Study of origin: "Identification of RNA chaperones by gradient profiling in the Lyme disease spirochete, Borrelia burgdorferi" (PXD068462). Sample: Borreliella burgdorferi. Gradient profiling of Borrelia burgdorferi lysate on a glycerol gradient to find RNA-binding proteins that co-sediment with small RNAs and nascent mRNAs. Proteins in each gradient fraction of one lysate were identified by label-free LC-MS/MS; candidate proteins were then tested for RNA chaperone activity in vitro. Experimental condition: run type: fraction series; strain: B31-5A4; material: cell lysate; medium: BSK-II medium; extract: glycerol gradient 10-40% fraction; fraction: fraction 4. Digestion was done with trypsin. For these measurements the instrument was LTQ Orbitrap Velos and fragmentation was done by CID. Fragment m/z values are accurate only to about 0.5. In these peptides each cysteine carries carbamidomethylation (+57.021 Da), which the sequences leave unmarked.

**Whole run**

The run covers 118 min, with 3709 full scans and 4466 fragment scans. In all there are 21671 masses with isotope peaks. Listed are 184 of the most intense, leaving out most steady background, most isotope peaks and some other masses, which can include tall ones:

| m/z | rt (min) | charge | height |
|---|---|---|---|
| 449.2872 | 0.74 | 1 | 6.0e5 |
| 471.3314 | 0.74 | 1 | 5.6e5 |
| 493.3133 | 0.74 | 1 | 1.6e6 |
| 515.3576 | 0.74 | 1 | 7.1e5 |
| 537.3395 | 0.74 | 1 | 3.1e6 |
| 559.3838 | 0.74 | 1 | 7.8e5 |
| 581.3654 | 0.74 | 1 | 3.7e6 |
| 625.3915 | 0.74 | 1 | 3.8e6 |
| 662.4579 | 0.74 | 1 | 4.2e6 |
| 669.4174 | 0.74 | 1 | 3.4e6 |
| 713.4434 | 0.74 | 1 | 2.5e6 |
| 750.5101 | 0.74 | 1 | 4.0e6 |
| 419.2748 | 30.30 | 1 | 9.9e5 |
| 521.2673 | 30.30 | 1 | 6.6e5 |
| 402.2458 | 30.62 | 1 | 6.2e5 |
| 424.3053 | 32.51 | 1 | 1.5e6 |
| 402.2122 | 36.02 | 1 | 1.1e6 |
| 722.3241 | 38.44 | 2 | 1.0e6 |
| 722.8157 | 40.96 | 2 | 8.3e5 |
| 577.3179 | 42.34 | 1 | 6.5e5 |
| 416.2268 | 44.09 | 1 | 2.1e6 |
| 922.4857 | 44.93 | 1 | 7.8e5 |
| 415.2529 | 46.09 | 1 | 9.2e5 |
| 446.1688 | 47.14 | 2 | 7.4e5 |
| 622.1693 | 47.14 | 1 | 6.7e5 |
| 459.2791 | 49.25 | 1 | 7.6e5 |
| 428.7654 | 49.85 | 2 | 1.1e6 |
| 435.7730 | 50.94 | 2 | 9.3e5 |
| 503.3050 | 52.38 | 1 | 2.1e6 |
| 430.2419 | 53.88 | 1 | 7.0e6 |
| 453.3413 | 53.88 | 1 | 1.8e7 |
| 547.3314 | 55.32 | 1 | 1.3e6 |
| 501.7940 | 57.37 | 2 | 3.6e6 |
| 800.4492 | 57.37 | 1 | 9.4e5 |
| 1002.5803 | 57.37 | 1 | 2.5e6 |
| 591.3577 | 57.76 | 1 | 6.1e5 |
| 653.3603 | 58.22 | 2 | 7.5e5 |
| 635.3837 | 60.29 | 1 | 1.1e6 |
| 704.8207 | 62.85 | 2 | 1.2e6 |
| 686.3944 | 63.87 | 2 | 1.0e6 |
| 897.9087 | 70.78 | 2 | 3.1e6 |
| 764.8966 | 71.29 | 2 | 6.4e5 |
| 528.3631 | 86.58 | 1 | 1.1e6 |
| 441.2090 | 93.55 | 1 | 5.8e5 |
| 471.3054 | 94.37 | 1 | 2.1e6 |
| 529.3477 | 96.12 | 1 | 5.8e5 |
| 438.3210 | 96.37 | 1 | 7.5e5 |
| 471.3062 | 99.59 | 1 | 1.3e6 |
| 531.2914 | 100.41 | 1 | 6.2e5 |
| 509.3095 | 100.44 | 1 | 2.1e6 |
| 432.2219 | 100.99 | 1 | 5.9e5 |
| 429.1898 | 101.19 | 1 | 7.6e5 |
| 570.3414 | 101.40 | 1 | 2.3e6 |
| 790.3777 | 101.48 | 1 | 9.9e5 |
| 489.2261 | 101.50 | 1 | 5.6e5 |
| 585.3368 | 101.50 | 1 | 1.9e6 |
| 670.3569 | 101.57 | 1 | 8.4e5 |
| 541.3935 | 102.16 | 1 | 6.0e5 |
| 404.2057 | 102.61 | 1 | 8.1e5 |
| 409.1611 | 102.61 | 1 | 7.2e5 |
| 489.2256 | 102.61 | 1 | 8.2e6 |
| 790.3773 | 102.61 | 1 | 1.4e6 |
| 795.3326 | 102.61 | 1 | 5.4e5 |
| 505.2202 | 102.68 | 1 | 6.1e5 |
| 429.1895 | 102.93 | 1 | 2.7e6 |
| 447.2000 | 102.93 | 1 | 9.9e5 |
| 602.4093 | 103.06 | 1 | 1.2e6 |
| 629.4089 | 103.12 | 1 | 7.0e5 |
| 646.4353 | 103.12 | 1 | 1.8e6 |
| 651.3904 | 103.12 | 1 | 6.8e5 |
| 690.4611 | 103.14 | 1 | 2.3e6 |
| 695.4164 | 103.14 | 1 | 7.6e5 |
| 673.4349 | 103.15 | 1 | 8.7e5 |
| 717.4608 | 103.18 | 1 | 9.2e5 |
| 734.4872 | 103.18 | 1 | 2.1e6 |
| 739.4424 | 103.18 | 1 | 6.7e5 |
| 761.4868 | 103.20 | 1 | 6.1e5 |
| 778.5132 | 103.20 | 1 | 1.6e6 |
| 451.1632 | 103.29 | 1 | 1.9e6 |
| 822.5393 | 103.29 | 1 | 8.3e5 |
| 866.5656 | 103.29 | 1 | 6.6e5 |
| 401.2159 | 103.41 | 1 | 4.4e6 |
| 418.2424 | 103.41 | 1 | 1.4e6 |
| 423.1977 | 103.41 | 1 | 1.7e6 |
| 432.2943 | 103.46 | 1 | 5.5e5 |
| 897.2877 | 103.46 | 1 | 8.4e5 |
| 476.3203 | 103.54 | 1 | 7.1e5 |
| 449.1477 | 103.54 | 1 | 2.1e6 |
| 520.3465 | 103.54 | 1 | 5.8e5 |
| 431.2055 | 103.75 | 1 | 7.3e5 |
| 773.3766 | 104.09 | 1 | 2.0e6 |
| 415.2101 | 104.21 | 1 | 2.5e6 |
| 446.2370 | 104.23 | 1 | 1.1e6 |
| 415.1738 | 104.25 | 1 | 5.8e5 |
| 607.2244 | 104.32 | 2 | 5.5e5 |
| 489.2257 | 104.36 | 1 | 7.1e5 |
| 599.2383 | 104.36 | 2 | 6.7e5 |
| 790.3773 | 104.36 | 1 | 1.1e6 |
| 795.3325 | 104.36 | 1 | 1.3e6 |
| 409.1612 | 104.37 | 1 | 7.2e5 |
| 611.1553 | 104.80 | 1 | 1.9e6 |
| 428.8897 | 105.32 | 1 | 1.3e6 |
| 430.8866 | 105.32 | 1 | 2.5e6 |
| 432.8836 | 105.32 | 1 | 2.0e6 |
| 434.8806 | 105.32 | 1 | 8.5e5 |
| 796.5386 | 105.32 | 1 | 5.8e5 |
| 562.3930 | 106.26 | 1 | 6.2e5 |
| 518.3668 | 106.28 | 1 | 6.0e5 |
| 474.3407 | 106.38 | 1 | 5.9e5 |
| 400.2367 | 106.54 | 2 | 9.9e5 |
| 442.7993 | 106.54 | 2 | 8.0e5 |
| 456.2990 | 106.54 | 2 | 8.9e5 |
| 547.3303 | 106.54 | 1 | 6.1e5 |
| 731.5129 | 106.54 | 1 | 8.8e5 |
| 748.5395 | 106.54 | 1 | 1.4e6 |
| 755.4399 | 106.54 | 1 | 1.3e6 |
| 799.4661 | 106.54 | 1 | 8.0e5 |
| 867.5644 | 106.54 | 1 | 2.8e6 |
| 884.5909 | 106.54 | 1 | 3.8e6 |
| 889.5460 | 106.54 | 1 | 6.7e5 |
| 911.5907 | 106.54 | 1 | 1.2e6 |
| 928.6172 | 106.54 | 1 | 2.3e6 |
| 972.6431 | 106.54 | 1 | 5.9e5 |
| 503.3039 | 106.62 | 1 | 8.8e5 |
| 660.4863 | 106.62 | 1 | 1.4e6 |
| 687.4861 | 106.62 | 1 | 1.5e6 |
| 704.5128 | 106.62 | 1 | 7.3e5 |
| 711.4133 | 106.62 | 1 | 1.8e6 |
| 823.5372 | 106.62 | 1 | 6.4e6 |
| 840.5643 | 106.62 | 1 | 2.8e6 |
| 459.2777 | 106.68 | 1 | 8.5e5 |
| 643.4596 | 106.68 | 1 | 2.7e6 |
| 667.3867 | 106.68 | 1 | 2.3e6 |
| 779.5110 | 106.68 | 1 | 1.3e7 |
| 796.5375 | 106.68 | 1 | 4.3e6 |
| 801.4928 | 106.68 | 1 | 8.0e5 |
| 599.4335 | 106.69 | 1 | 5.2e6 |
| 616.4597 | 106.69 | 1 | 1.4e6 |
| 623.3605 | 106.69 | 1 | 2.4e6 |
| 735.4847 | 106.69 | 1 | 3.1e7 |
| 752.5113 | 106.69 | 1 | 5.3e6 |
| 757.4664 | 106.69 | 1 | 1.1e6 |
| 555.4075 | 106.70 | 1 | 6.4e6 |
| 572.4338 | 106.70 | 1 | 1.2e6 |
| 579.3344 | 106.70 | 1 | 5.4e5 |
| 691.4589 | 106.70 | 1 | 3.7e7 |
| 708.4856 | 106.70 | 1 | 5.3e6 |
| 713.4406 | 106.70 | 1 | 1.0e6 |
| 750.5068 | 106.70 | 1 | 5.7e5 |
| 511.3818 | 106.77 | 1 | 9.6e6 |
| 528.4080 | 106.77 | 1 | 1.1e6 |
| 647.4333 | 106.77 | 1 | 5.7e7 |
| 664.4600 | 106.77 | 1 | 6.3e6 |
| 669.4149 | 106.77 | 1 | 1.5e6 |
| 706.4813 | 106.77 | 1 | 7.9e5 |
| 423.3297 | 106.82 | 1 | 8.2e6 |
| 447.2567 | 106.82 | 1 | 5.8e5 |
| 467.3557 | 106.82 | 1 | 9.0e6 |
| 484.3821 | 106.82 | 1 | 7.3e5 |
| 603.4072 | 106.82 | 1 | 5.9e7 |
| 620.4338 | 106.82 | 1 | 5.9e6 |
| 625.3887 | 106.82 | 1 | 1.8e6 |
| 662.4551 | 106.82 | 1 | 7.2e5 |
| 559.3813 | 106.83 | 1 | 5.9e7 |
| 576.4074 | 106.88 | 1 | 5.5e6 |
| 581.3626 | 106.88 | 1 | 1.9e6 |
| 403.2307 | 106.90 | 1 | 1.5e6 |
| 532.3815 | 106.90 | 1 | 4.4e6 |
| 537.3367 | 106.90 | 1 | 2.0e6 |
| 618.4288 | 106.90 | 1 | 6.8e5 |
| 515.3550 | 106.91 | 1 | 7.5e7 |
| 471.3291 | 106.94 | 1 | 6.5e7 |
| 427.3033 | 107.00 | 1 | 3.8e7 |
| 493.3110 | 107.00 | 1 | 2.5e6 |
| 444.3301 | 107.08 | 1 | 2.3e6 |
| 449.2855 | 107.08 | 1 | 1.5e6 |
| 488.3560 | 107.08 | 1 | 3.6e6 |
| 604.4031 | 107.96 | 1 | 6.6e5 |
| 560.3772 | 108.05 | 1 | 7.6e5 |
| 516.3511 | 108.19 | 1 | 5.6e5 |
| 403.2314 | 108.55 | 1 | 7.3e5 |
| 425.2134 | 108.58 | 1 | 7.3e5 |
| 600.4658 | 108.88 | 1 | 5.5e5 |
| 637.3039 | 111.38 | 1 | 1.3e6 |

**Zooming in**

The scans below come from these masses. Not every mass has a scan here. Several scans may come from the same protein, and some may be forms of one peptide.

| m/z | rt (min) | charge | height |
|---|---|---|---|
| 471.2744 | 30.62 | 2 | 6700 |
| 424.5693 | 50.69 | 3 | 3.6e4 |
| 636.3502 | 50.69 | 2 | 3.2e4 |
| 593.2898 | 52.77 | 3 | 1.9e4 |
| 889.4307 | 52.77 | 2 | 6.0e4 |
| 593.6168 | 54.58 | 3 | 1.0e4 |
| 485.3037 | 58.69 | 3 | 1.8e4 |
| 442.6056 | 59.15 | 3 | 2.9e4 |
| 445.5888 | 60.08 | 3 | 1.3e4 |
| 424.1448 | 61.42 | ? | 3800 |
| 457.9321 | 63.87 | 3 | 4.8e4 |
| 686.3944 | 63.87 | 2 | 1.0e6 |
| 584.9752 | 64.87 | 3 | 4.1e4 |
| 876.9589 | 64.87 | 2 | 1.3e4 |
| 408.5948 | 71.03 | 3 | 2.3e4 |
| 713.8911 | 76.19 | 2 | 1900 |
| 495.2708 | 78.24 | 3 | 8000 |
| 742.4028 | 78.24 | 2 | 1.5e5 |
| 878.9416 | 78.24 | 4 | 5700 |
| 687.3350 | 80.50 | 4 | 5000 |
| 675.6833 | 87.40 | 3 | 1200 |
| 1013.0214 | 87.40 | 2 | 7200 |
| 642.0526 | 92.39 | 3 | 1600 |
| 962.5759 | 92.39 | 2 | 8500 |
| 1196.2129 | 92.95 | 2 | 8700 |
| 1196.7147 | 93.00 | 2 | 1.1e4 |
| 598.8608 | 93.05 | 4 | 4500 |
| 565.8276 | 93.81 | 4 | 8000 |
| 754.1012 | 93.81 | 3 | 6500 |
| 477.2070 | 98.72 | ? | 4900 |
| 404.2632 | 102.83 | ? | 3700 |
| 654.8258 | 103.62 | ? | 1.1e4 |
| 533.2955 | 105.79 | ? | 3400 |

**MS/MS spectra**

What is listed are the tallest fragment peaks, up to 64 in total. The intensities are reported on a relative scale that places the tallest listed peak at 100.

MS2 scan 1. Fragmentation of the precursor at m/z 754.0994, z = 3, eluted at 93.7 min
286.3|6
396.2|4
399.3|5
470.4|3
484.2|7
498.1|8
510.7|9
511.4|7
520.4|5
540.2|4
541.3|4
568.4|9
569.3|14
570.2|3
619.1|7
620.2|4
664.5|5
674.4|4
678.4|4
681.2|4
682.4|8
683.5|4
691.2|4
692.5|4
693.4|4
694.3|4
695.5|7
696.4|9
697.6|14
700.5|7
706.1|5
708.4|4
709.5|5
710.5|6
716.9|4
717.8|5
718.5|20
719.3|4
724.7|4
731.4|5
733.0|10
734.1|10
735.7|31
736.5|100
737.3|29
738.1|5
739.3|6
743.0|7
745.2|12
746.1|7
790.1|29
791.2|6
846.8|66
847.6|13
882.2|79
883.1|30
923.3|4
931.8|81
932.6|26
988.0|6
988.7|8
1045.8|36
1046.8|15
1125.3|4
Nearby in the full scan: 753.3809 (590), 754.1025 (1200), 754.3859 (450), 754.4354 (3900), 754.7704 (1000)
Matches:
1. GIDIVAINDLTDPKTLAHLLK 99%
Source protein: Glyceraldehyde-3-phosphate dehydrogenase (gap, P46795)
What each peak is:
568.4: y10^2
619.1: y11^2
733.0: y13^2
790.1: y14^2
846.8: y15^2
882.2: y16^2
931.8: y17^2
1045.8: y19^2
697.6: y19^3
286.3: b3
399.3: b4
498.1: b5
569.3: b6
682.4: b7
570.2: b6 13C
683.5: b7 13C

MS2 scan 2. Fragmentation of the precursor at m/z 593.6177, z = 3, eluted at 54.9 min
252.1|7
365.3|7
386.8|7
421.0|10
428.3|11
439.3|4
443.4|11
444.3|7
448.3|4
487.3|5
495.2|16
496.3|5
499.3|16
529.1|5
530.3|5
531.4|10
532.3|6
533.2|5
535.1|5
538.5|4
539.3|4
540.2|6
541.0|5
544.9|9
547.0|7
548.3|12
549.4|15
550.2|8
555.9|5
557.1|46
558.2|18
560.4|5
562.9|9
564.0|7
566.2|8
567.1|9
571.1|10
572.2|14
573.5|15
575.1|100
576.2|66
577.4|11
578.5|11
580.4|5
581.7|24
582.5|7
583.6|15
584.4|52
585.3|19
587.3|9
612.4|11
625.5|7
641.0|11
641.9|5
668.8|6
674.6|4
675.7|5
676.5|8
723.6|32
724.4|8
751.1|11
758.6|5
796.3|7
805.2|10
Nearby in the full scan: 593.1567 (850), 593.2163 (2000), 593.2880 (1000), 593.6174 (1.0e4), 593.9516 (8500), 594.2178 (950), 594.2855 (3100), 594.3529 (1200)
Matches:
1. AVSNASCTTN(+0.98)CLAPLAK 80%
2. AVSN(+0.98)ASCTTNCLAPLAK 5%
Source protein: Glyceraldehyde-3-phosphate dehydrogenase (gap, P46795)
What each peak is (best match):
428.3: y4
499.3: y5
612.4: y6
625.5: y11^2
668.8: y12^2
805.2: y15^2
443.4: b5
584.4: b11^2
641.0: b12^2
575.1: b11-18^2
495.2: y9^2 or b10-18^2

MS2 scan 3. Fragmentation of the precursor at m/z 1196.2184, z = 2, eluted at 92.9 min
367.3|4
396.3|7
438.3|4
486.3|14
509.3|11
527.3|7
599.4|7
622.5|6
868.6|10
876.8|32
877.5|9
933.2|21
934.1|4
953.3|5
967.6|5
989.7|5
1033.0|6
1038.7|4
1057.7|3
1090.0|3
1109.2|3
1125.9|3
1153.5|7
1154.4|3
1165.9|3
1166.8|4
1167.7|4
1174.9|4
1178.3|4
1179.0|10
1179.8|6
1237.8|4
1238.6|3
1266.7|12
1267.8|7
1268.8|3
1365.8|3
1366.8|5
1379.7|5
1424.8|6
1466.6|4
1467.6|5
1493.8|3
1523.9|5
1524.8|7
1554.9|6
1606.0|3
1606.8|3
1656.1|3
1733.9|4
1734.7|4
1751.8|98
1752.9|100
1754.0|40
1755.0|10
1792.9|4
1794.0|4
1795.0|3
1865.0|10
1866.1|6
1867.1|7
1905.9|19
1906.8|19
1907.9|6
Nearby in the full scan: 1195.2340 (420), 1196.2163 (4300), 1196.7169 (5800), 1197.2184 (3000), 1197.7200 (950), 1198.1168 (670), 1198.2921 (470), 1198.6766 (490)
Matches:
1. AAALSIIPTSTGAAKAVGLVLPELK 99%
Source protein: Glyceraldehyde-3-phosphate dehydrogenase (gap, P46795)
What each peak is:
486.3: y4
599.4: y5
868.6: y8
967.6: y9
1038.7: y10
1166.8: y11
1237.8: y12
1365.8: y14
1751.8: y18
876.8: y18^2
1865.0: y19
933.2: y19^2
989.7: y20^2
1033.0: y21^2
527.3: b6
1424.8: b16
1523.9: b17
1792.9: b20
1905.9: b21
1733.9: y18-18
396.3: b5-18
509.3: b6-18
622.5: b7-18
1238.6: y12 13C
1752.9: y18 13C
1794.0: b20 13C
1866.1: y19 13C
1906.8: b21 13C

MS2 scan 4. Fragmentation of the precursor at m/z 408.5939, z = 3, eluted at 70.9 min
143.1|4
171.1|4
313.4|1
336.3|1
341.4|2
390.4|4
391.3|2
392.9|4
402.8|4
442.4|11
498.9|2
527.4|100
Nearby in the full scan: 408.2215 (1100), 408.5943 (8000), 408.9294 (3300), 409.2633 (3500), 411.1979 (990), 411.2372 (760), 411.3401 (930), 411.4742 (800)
Matches:
1. AVGLVLPELKGK 90%
Source protein: Glyceraldehyde-3-phosphate dehydrogenase (gap, P46795)
What each peak is:
392.9: y7^2
442.4: y8^2
527.4: y10^2
171.1: b2
390.4: b8^2
143.1: a2
402.8: precursor-18^3

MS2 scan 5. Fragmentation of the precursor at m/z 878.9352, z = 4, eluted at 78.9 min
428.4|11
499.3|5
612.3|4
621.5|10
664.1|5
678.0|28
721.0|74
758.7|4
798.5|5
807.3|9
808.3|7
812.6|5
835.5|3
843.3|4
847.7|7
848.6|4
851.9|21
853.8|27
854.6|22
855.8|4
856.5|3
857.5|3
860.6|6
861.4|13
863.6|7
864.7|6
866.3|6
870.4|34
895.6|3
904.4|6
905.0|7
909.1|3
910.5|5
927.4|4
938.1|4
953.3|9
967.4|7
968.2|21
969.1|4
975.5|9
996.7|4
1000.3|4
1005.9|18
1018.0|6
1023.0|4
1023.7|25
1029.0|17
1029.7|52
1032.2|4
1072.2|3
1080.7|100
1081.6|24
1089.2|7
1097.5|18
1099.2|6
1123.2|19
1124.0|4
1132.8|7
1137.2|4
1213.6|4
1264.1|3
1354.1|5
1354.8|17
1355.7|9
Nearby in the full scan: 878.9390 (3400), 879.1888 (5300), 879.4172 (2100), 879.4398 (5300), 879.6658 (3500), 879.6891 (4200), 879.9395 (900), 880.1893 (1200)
Matches:
1. TIVLGVNDHDIN(+0.98)SDLKAVSNASCTTNCLAPLAK 15%
2. TIVLGVNDHDINSDLKAVSN(+0.98)ASCTTNCLAPLAK 10%
3. TIVLGVNDHDINSDLKAVSNASCTTN(+0.98)CLAPLAK 10%
4. TIVLGVN(+0.98)DHDINSDLKAVSNASCTTNCLAPLAK 10%
Source protein: Glyceraldehyde-3-phosphate dehydrogenase (gap, P46795), if the peptide is right
What each peak is (best match):
428.4: y4
499.3: y5
612.3: y6
853.8: y16^2
812.6: b8
968.2: b27^3
1123.2: b32^3
1080.7: b21-18^2
721.0: b21-18^3
953.3: y18^2 or b18^2
1029.7: y29^3 or b29^3

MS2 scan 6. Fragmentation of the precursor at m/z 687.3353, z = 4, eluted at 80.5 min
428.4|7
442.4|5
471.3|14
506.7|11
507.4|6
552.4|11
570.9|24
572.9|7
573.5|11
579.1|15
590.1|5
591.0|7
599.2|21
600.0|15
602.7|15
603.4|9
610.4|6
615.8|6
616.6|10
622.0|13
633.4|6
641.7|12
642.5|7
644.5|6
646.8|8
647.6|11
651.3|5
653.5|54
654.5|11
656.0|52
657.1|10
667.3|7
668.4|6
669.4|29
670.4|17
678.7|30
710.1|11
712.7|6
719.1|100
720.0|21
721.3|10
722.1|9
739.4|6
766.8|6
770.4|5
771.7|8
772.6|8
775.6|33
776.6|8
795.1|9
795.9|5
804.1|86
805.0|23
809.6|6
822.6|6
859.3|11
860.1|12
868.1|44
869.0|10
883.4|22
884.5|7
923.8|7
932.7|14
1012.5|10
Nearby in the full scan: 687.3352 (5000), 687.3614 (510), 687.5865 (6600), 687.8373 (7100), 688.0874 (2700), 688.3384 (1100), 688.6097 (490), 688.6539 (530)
Matches:
1. VLHESFGIEQGLMTTVHAYTNDQR 99%
Source protein: Glyceraldehyde-3-phosphate dehydrogenase (gap, P46795)
What each peak is:
633.4: y5
552.4: y9^2
653.5: y11^2
719.1: y12^2
775.6: y13^2
804.1: y14^2
868.1: y15^2
579.1: y15^3
932.7: y16^2
678.7: y18^3
770.4: b7
883.4: b8
1012.5: b9
506.7: b9^2
570.9: b10^2
599.2: b11^2
656.0: b12^2
721.3: b13^2
822.6: b15^2
884.5: b8 13C

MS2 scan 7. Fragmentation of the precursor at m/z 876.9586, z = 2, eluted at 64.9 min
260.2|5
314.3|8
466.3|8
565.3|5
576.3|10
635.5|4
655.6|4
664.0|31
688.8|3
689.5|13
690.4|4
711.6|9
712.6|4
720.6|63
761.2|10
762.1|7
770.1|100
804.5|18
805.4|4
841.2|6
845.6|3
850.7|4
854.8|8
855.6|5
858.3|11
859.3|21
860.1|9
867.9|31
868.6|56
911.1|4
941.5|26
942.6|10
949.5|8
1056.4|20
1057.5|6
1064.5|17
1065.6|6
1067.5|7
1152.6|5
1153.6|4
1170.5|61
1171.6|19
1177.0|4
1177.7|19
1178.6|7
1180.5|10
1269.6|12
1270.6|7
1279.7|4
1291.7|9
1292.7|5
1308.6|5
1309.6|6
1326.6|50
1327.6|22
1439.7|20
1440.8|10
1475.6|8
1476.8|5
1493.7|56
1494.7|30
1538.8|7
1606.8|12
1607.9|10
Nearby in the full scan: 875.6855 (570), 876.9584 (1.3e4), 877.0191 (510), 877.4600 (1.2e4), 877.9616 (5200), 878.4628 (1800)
Matches:
1. TIVLGVNDHDINSDLK 99%
Source protein: Glyceraldehyde-3-phosphate dehydrogenase (gap, P46795)
What each peak is:
260.2: y2
576.3: y5
689.5: y6
804.5: y7
941.5: y8
1056.4: y9
1170.5: y10
1269.6: y11
635.5: y11^2
1326.6: y12
664.0: y12^2
1439.7: y13
720.6: y13^2
1538.8: y14
770.1: y14^2
314.3: b3
949.5: b9
1064.5: b10
1177.7: b11
1291.7: b12
1493.7: b14
1606.8: b15
1152.6: y10-18
1308.6: y12-18
1309.6: y12-17
466.3: b5-18
565.3: b6-18
1475.6: b14-18
867.9: precursor-18^2
690.4: y6 13C
805.4: y7 13C
942.6: y8 13C
1057.5: y9 13C
1065.6: b10 13C
1171.6: y10 13C
1178.6: b11 13C
1270.6: y11 13C
1292.7: b12 13C
1327.6: y12 13C
1440.8: y13 13C
1494.7: b14 13C
1607.9: b15 13C

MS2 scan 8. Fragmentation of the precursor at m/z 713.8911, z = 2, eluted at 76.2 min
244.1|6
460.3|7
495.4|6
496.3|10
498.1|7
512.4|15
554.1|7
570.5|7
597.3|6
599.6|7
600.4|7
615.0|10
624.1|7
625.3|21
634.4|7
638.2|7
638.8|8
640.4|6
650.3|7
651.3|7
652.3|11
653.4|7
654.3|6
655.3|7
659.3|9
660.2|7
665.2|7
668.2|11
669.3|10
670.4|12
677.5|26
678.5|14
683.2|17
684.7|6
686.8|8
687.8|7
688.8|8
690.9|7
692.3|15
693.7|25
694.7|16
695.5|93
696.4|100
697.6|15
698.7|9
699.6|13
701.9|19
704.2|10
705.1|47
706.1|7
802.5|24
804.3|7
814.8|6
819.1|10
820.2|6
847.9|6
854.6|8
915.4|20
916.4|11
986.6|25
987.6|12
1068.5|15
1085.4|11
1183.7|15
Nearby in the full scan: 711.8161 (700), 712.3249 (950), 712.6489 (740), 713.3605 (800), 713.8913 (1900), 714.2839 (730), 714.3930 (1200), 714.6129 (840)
Matches:
1. IDIVAINDLTDPK 99%
Source protein: Glyceraldehyde-3-phosphate dehydrogenase (gap, P46795)
What each peak is:
244.1: y2
460.3: y4
802.5: y7
915.4: y8
986.6: y9
1085.4: y10
512.4: b5
625.3: b6
854.6: b8
1068.5: b10
1183.7: b11
670.4: y6-18
705.1: precursor-18^2
916.4: y8 13C
987.6: y9 13C

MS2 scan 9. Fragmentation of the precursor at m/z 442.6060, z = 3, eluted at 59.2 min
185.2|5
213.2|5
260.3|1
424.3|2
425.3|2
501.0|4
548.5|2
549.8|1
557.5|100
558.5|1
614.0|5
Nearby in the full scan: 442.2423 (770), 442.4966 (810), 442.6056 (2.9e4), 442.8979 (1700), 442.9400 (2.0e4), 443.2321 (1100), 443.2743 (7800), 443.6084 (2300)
Matches:
1. VILTVPAKDEIK 90%
Source protein: Glyceraldehyde-3-phosphate dehydrogenase (gap, P46795)
What each peak is:
501.0: y9^2
557.5: y10^2
614.0: y11^2
213.2: b2
548.5: y10-18^2
185.2: a2

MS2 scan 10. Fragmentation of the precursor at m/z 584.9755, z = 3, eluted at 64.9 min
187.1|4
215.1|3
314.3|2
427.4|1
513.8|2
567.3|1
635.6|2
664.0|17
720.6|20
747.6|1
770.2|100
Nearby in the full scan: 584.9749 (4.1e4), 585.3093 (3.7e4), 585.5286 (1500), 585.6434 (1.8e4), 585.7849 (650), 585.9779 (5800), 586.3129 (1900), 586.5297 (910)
The same neutral mass as scan 7, in a different charge state and at about the same time. Recurring here: that scan's b3, y11^2, y12^2, y13^2 and y14^2.
Matches:
1. TIVLGVNDHDINSDLK 90%
Source protein: Glyceraldehyde-3-phosphate dehydrogenase (gap, P46795)
What each peak is:
635.6: y11^2
664.0: y12^2
720.6: y13^2
770.2: y14^2
215.1: b2
314.3: b3
427.4: b4
187.1: a2

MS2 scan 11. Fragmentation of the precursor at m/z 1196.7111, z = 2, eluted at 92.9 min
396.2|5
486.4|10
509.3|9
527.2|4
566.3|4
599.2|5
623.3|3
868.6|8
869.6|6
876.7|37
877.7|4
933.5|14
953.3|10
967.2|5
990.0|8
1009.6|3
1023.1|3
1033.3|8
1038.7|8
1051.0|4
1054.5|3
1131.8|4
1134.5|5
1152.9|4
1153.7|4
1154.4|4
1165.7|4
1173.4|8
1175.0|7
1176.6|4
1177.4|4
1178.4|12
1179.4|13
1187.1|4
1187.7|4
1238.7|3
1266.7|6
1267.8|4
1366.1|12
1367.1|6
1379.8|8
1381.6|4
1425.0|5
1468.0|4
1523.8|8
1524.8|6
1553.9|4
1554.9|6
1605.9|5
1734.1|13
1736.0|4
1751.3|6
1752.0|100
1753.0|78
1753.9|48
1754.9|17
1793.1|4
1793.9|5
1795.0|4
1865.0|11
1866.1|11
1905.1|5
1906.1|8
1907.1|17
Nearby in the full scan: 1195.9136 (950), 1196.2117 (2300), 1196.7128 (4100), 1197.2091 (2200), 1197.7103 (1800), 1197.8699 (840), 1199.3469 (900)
Matches:
1. AAALSIIPTSTGAAKAVGLVLPELK as its M+1 isotope 99%
Source protein: Glyceraldehyde-3-phosphate dehydrogenase (gap, P46795)
What each peak is:
486.4: y4
599.2: y5
868.6: y8
1038.7: y10
1366.1: y14
1553.9: y16
1752.0: y18
876.7: y18^2
1865.0: y19
933.5: y19^2
1033.3: y21^2
527.2: b6
1523.8: b17
1793.1: b20
1906.1: b21
1734.1: y18-18
396.2: b5-18
509.3: b6-18
1367.1: y14 13C
1524.8: b17 13C
1753.0: y18 13C
1793.9: b20 13C
1866.1: y19 13C

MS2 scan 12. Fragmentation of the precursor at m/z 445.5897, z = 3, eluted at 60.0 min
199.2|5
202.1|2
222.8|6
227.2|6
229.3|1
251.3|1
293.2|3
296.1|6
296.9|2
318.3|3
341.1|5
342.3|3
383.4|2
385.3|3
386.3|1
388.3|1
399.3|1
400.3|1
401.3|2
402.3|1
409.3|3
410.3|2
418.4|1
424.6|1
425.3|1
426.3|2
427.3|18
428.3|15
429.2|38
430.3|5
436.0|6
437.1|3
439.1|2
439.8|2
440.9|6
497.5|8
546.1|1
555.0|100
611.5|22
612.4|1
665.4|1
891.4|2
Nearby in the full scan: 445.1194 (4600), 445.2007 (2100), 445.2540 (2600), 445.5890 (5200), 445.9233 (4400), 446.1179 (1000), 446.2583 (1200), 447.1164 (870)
Matches:
1. ILDLPHSDLRR 98%
Source protein: Glyceraldehyde-3-phosphate dehydrogenase (gap, P46795)
What each peak is:
222.8: y3^2
440.9: y7^2
497.5: y8^2
555.0: y9^2
611.5: y10^2
227.2: b2
426.3: y3-18
199.2: a2
427.3: y3-17 or a4
439.8: precursor-18^3

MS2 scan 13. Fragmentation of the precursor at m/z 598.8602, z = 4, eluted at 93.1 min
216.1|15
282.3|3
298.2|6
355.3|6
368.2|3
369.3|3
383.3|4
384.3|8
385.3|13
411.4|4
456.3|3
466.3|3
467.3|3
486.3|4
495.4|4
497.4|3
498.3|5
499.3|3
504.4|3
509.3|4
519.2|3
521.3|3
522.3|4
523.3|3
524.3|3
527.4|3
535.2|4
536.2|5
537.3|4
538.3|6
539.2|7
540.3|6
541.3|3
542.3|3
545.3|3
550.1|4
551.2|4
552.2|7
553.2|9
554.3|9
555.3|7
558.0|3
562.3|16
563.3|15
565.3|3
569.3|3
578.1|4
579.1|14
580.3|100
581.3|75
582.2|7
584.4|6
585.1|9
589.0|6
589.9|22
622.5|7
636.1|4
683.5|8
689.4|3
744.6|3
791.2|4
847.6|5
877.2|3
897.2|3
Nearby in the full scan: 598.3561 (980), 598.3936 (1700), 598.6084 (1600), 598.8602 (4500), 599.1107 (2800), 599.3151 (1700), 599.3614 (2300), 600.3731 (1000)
Matches:
1. AAALSIIPTSTGAAKAVGLVLPELK as its M+1 isotope 50%
Source protein: Glyceraldehyde-3-phosphate dehydrogenase (gap, P46795), if the peptide is right
What each peak is:
486.3: y4
585.1: y18^3
527.4: b6
579.1: y18-18^3 or y18-17^3

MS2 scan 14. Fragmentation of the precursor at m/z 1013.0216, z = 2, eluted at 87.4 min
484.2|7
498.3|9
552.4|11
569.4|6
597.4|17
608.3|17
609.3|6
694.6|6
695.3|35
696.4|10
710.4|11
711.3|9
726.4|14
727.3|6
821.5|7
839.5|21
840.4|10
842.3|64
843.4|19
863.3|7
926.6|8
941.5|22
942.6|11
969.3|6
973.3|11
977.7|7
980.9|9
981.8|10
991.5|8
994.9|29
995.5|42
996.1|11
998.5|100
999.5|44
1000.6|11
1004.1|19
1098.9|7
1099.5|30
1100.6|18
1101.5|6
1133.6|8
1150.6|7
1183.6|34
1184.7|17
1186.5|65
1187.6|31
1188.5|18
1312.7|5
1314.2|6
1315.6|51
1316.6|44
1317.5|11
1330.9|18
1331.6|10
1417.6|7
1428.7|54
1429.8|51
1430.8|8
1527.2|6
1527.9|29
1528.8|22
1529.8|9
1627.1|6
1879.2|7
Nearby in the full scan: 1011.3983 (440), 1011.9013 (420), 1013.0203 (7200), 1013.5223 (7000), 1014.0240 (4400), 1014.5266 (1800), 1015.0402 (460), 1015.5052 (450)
Matches:
1. LGIDVVIESTGVFSSATSDK 99%
Source protein: Glyceraldehyde-3-phosphate dehydrogenase (gap, P46795)
What each peak is:
608.3: y6
695.3: y7
842.3: y8
941.5: y9
998.5: y10
1099.5: y11
1186.5: y12
1315.6: y13
1428.7: y14
1527.9: y15
498.3: b5
597.4: b6
710.4: b7
839.5: b8
926.6: b9
1183.6: b12
1330.9: b13
821.5: b8-18
1312.7: b13-18
569.4: a6
1004.1: precursor-18^2
609.3: y6 13C
696.4: y7 13C
840.4: b8 13C
843.4: y8 13C
942.6: y9 13C
999.5: y10 13C
1100.6: y11 13C
1184.7: b12 13C
1187.6: y12 13C
1316.6: y13 13C
1429.8: y14 13C
1528.8: y15 13C

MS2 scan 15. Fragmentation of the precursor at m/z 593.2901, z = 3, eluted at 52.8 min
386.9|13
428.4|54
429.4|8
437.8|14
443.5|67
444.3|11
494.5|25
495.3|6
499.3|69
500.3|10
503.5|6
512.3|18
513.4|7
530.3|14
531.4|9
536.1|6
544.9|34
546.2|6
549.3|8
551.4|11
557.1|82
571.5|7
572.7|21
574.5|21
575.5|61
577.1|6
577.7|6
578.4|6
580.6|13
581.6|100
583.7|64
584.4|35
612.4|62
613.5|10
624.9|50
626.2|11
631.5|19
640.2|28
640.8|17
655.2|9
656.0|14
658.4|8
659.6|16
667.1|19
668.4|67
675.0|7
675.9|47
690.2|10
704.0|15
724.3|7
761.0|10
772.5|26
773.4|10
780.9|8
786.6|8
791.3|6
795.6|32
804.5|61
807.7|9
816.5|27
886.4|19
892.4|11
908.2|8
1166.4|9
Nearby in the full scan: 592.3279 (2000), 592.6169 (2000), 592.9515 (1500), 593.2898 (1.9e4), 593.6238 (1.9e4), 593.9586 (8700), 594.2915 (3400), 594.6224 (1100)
Matches:
1. AVSNASCTTNCLAPLAK 99%
Source protein: Glyceraldehyde-3-phosphate dehydrogenase (gap, P46795)
What each peak is:
428.4: y4
499.3: y5
612.4: y6
772.5: y7
386.9: y7^2
886.4: y8
494.5: y9^2
544.9: y10^2
624.9: y11^2
668.4: y12^2
704.0: y13^2
761.0: y14^2
804.5: y15^2
530.3: b6
690.2: b7
791.3: b8
892.4: b9
1166.4: b11
583.7: b11^2
640.2: b12^2
675.9: b13^2
724.3: b14^2
780.9: b15^2
816.5: b16^2
512.3: b6-18
437.8: b9-18^2
631.5: b12-18^2
667.1: b13-18^2
443.5: b5 or y8^2
429.4: y4 13C
500.3: y5 13C
513.4: b6-18 13C
613.5: y6 13C
773.4: y7 13C

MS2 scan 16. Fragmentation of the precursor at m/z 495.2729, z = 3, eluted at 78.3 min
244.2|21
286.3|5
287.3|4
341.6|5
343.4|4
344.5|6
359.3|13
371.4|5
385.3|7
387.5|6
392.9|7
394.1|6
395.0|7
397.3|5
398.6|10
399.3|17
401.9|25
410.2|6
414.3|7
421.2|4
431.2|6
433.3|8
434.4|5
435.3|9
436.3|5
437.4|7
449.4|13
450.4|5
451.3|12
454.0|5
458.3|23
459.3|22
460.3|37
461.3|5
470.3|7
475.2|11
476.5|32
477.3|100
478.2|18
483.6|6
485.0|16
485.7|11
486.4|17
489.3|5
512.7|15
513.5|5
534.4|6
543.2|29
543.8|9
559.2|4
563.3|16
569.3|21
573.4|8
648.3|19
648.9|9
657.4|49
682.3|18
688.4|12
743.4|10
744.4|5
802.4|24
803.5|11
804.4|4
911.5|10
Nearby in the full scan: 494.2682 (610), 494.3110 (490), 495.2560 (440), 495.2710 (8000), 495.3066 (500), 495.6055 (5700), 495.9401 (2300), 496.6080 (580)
Compared with scan 8, the neutral mass is about 57.03 Da heavier. Shared peaks include that scan's y2, y4 and y7. Moved by the same mass: scan 8's b5 to 569.3 (b6 here), b6 to 682.3 (b7 here), b8 to 911.5 (b9 here).
Matches:
1. GIDIVAINDLTDPK 99%
Source protein: Glyceraldehyde-3-phosphate dehydrogenase (gap, P46795)
What each peak is:
244.2: y2
359.3: y3
460.3: y4
573.4: y5
688.4: y6
802.4: y7
401.9: y7^2
458.3: y8^2
543.2: y10^2
657.4: y12^2
286.3: b3
399.3: b4
569.3: b6
682.3: b7
911.5: b9
512.7: b10^2
563.3: b11^2
449.4: y8-18^2
485.0: y9-18^2
470.3: a5
461.3: y4 13C
803.5: y7 13C

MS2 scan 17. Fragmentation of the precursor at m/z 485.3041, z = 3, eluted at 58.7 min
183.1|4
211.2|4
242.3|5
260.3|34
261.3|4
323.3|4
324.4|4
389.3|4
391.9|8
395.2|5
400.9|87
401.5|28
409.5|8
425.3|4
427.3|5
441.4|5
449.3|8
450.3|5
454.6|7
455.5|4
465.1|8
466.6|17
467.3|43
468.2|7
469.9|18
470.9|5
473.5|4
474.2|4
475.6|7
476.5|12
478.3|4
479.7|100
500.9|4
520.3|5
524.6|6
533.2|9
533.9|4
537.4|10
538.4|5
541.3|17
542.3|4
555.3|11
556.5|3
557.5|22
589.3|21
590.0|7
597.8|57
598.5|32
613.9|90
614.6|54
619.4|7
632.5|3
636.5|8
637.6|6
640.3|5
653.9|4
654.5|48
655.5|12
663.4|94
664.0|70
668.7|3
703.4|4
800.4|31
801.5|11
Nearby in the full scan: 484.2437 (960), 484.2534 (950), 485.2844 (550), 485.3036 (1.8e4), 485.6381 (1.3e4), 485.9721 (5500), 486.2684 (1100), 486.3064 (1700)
Against scan 9, the neutral mass is about 128.09 Da heavier. Shared peaks include scan 9's y9^2, y10^2 and y11^2.
Matches:
1. KVILTVPAKDEIK 99%
Source protein: Glyceraldehyde-3-phosphate dehydrogenase (gap, P46795)
What each peak is:
260.3: y2
389.3: y3
632.5: y5
703.4: y6
800.4: y7
400.9: y7^2
500.9: y9^2
557.5: y10^2
613.9: y11^2
663.4: y12^2
555.3: b5
533.2: b10^2
597.8: b11^2
391.9: y7-18^2
211.2: b2-17
323.3: b3-18
537.4: b5-18
589.3: b11-18^2 or b11-17^2
654.5: b6 or b12^2
479.7: precursor-18^3
556.5: b5 13C
801.5: y7 13C

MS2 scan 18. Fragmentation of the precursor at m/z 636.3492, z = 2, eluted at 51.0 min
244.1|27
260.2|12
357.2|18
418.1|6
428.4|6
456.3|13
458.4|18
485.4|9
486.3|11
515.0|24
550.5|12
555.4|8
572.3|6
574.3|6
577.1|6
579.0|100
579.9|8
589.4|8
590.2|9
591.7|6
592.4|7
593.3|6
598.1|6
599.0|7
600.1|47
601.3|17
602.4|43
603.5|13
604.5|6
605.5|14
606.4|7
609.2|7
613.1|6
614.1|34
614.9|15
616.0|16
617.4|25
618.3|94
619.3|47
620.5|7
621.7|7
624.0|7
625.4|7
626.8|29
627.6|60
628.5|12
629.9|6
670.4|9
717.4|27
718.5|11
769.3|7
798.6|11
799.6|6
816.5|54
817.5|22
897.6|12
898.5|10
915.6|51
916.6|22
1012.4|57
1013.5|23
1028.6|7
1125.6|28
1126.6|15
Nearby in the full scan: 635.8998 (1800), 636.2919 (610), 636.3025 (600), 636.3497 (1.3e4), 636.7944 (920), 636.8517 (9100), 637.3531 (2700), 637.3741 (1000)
Matches:
1. DGAIVVDGREIK 99%
Source protein: Glyceraldehyde-3-phosphate dehydrogenase (gap, P46795)
What each peak is:
260.2: y2
602.4: y5
717.4: y6
816.5: y7
915.6: y8
458.4: y8^2
1028.6: y9
515.0: y9^2
550.5: y10^2
579.0: y11^2
244.1: b3
357.2: b4
456.3: b5
555.4: b6
670.4: b7
1012.4: b10
1125.6: b11
897.6: y8-18
428.4: a5
627.6: precursor-18^2
603.5: y5 13C
718.5: y6 13C
817.5: y7 13C
916.6: y8 13C
1013.5: b10 13C
1126.6: b11 13C

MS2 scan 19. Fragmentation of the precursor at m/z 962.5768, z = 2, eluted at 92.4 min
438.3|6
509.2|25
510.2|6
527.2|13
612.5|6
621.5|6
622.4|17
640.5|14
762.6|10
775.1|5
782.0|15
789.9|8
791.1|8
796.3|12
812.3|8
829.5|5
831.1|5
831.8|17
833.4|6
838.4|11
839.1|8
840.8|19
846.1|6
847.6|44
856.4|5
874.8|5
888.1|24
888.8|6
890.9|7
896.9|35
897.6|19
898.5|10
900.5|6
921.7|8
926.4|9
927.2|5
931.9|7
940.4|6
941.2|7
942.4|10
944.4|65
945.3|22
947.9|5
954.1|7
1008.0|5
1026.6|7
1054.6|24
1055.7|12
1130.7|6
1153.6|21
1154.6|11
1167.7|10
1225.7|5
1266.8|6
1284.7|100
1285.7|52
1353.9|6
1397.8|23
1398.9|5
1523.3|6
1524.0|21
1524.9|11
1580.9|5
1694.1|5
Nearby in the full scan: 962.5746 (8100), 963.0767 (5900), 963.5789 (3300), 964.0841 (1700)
Compared with scan 3, this peptide measures about 467.28 Da lighter. Recurring here: scan 3's b6 and b17. Moved by the same mass: scan 3's y14 to 898.5 (y10 here), y18 to 1284.7 (y14 here), y19 to 1397.8 (y15 here).
Matches:
1. AAALSIIPTSTGAAKAVGLVL 99%
Source protein: Glyceraldehyde-3-phosphate dehydrogenase (gap, P46795)
What each peak is:
898.5: y10
1284.7: y14
1397.8: y15
527.2: b6
640.5: b7
838.4: b9
1026.6: b11
1154.6: b13
1225.7: b14
1353.9: b15
1524.0: b17
762.6: b17^2
847.6: b19^2
896.9: b20^2
1266.8: y14-18
509.2: b6-18
622.4: b7-18
612.5: a7
510.2: b6-18 13C
1285.7: y14 13C
1398.9: y15 13C
1524.9: b17 13C

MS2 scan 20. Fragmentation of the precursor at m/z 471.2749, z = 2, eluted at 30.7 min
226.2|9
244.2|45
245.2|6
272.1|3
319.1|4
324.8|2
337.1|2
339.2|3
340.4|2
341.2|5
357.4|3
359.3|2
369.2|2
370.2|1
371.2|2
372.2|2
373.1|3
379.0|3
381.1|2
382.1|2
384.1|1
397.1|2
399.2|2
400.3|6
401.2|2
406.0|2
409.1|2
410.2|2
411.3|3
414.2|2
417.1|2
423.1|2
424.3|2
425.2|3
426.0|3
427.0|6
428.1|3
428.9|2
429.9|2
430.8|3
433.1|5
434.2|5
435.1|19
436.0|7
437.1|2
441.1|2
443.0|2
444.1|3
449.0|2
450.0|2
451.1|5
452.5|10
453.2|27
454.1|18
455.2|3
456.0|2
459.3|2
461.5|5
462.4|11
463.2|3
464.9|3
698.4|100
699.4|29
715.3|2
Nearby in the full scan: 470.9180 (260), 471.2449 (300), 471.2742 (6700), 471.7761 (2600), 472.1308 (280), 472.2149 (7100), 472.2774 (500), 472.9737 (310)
Matches: unknown

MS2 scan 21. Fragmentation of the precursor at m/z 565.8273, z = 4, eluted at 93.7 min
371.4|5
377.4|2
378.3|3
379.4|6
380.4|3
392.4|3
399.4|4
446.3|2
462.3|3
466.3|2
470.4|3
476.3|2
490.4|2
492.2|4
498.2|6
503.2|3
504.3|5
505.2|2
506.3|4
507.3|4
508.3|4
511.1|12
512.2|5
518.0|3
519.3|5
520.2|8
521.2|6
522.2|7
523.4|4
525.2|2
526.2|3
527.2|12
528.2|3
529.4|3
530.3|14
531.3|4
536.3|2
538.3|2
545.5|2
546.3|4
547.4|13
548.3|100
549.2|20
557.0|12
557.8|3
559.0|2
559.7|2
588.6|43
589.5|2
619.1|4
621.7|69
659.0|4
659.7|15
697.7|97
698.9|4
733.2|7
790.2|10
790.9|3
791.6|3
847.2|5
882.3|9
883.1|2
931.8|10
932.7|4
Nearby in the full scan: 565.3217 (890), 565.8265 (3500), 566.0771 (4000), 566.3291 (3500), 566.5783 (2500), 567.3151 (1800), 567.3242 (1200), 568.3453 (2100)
The same neutral mass as scan 1, in a different charge state and at about the same time. The peaks in common include scan 1's b5, y14^2, y16^2, y17^2 and y19^3.
Matches:
1. GIDIVAINDLTDPKTLAHLLK 95%
Source protein: Glyceraldehyde-3-phosphate dehydrogenase (gap, P46795)
What each peak is:
511.1: y9^2
790.2: y14^2
527.2: y14^3
882.3: y16^2
588.6: y16^3
931.8: y17^2
621.7: y17^3
697.7: y19^3
498.2: b5

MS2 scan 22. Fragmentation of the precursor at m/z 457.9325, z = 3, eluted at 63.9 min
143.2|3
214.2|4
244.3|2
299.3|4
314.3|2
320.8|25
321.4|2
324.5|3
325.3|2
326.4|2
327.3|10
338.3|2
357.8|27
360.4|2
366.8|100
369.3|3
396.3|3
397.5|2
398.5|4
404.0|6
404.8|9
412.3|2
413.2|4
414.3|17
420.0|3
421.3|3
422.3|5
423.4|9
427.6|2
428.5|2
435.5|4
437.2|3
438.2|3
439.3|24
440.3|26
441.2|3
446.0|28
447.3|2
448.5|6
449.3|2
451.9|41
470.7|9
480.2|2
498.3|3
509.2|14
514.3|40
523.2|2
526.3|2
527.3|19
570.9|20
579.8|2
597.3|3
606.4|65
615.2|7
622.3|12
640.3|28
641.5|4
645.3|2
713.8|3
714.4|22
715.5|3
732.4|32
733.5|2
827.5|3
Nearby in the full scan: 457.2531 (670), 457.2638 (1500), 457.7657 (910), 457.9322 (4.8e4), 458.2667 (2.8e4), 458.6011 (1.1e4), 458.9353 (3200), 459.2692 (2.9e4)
Against scan 19, the neutral mass is about 552.36 Da lighter. The peaks in common include that scan's b6 and b7. Moved by the same mass: that scan's y14 to 732.4 (y8 here).
Matches:
1. AAALSIIPTSTGAAK 99%
Source protein: Glyceraldehyde-3-phosphate dehydrogenase (gap, P46795)
What each peak is:
447.3: y5
732.4: y8
366.8: y8^2
423.4: y9^2
143.2: b2
214.2: b3
327.3: b4
414.3: b5
527.3: b6
640.3: b7
320.8: b7^2
514.3: b11^2
714.4: y8-18
357.8: y8-18^2
570.9: y12-18^2
606.4: y13-18^2
509.2: b6-18
451.9: precursor-18^3
715.5: y8-18 13C
733.5: y8 13C

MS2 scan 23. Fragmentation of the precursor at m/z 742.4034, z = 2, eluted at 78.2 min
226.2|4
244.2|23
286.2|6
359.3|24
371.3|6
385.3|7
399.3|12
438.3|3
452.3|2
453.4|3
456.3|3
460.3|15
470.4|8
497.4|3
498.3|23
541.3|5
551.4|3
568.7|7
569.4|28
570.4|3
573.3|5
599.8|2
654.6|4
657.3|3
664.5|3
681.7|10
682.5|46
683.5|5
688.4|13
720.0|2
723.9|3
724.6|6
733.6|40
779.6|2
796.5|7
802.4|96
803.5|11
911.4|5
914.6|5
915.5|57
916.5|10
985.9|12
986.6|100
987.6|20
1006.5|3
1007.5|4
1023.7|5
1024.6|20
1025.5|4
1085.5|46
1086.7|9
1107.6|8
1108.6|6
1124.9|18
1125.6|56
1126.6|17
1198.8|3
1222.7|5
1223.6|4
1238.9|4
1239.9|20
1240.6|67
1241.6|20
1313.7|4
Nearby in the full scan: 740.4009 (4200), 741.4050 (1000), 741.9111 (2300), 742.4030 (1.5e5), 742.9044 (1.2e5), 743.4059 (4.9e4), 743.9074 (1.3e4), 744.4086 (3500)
Same neutral mass as scan 16, at another charge and at about the same time. The peaks in common include scan 16's b9, y2, y3, y4, y5, y6, y7 and y12^2.
Matches:
1. GIDIVAINDLTDPK 99%
Source protein: Glyceraldehyde-3-phosphate dehydrogenase (gap, P46795)
What each peak is:
244.2: y2
359.3: y3
460.3: y4
573.3: y5
688.4: y6
802.4: y7
915.5: y8
986.6: y9
1085.5: y10
1198.8: y11
1313.7: y12
657.3: y12^2
286.2: b3
399.3: b4
498.3: b5
569.4: b6
682.5: b7
796.5: b8
911.4: b9
1024.6: b10
1125.6: b11
1240.6: b12
226.2: y2-18
551.4: b6-18
664.5: b7-18
779.6: b8-17
1006.5: b10-18
1007.5: b10-17
1107.6: b11-18
1222.7: b12-18
371.3: a4
470.4: a5
541.3: a6
733.6: precursor-18^2
570.4: b6 13C
683.5: b7 13C
803.5: y7 13C
916.5: y8 13C
987.6: y9 13C
1025.5: b10 13C
1086.7: y10 13C
1126.6: b11 13C
1241.6: b12 13C

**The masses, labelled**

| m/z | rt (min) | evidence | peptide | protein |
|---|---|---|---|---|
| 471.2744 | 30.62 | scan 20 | unassigned | - |
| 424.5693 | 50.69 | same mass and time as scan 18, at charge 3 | DGAIVVDGREIK | gap |
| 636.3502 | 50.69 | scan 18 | DGAIVVDGREIK | gap |
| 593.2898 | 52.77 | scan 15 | AVSNASCTTNCLAPLAK | gap |
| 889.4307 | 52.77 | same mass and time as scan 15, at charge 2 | AVSNASCTTNCLAPLAK | gap |
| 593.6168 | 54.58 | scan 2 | AVSNASCTTN(+0.98)CLAPLAK (site uncertain) | gap |
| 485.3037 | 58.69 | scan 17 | KVILTVPAKDEIK | gap |
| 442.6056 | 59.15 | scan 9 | VILTVPAKDEIK | gap |
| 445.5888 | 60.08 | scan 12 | ILDLPHSDLRR | gap |
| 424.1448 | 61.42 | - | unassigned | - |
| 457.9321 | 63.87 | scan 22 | AAALSIIPTSTGAAK | gap |
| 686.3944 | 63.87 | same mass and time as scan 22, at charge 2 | AAALSIIPTSTGAAK | gap |
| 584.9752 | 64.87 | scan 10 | TIVLGVNDHDINSDLK | gap |
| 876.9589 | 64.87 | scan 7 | TIVLGVNDHDINSDLK | gap |
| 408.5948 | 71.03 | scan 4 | AVGLVLPELKGK | gap |
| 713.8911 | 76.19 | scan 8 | IDIVAINDLTDPK | gap |
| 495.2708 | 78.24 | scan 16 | GIDIVAINDLTDPK | gap |
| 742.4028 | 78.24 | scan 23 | GIDIVAINDLTDPK | gap |
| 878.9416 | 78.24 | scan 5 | TIVLGVNDHDIN(+0.98)SDLKAVSNASCTTNCLAPLAK (only a guess) | gap, if the peptide is right |
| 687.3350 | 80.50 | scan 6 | VLHESFGIEQGLMTTVHAYTNDQR | gap |
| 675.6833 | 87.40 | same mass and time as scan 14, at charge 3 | LGIDVVIESTGVFSSATSDK | gap |
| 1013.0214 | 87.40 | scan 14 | LGIDVVIESTGVFSSATSDK | gap |
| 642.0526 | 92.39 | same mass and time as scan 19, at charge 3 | AAALSIIPTSTGAAKAVGLVL | gap |
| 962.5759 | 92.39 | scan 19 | AAALSIIPTSTGAAKAVGLVL | gap |
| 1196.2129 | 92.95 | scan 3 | AAALSIIPTSTGAAKAVGLVLPELK | gap |
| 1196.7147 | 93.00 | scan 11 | AAALSIIPTSTGAAKAVGLVLPELK as its M+1 isotope | gap |
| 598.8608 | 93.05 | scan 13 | AAALSIIPTSTGAAKAVGLVLPELK as its M+1 isotope (uncertain) | gap, if the peptide is right |
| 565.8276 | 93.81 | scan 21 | GIDIVAINDLTDPKTLAHLLK | gap |
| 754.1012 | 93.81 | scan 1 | GIDIVAINDLTDPKTLAHLLK | gap |
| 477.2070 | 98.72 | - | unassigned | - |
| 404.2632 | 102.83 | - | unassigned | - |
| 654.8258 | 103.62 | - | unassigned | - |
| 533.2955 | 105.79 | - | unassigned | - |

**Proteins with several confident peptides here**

- Scans 1, 2, 3, 4, 6, 7, 8, 9, 10, 11, 12, 14, 15, 16, 17, 18, 19, 21, 22 and 23: 15 peptides of Glyceraldehyde-3-phosphate dehydrogenase (gap, P46795). These scans cover residues 23-43, 59-70, 85-104, 118-198 and 201-227 of its 335 residues. Scans 5 and 13 may belong here too.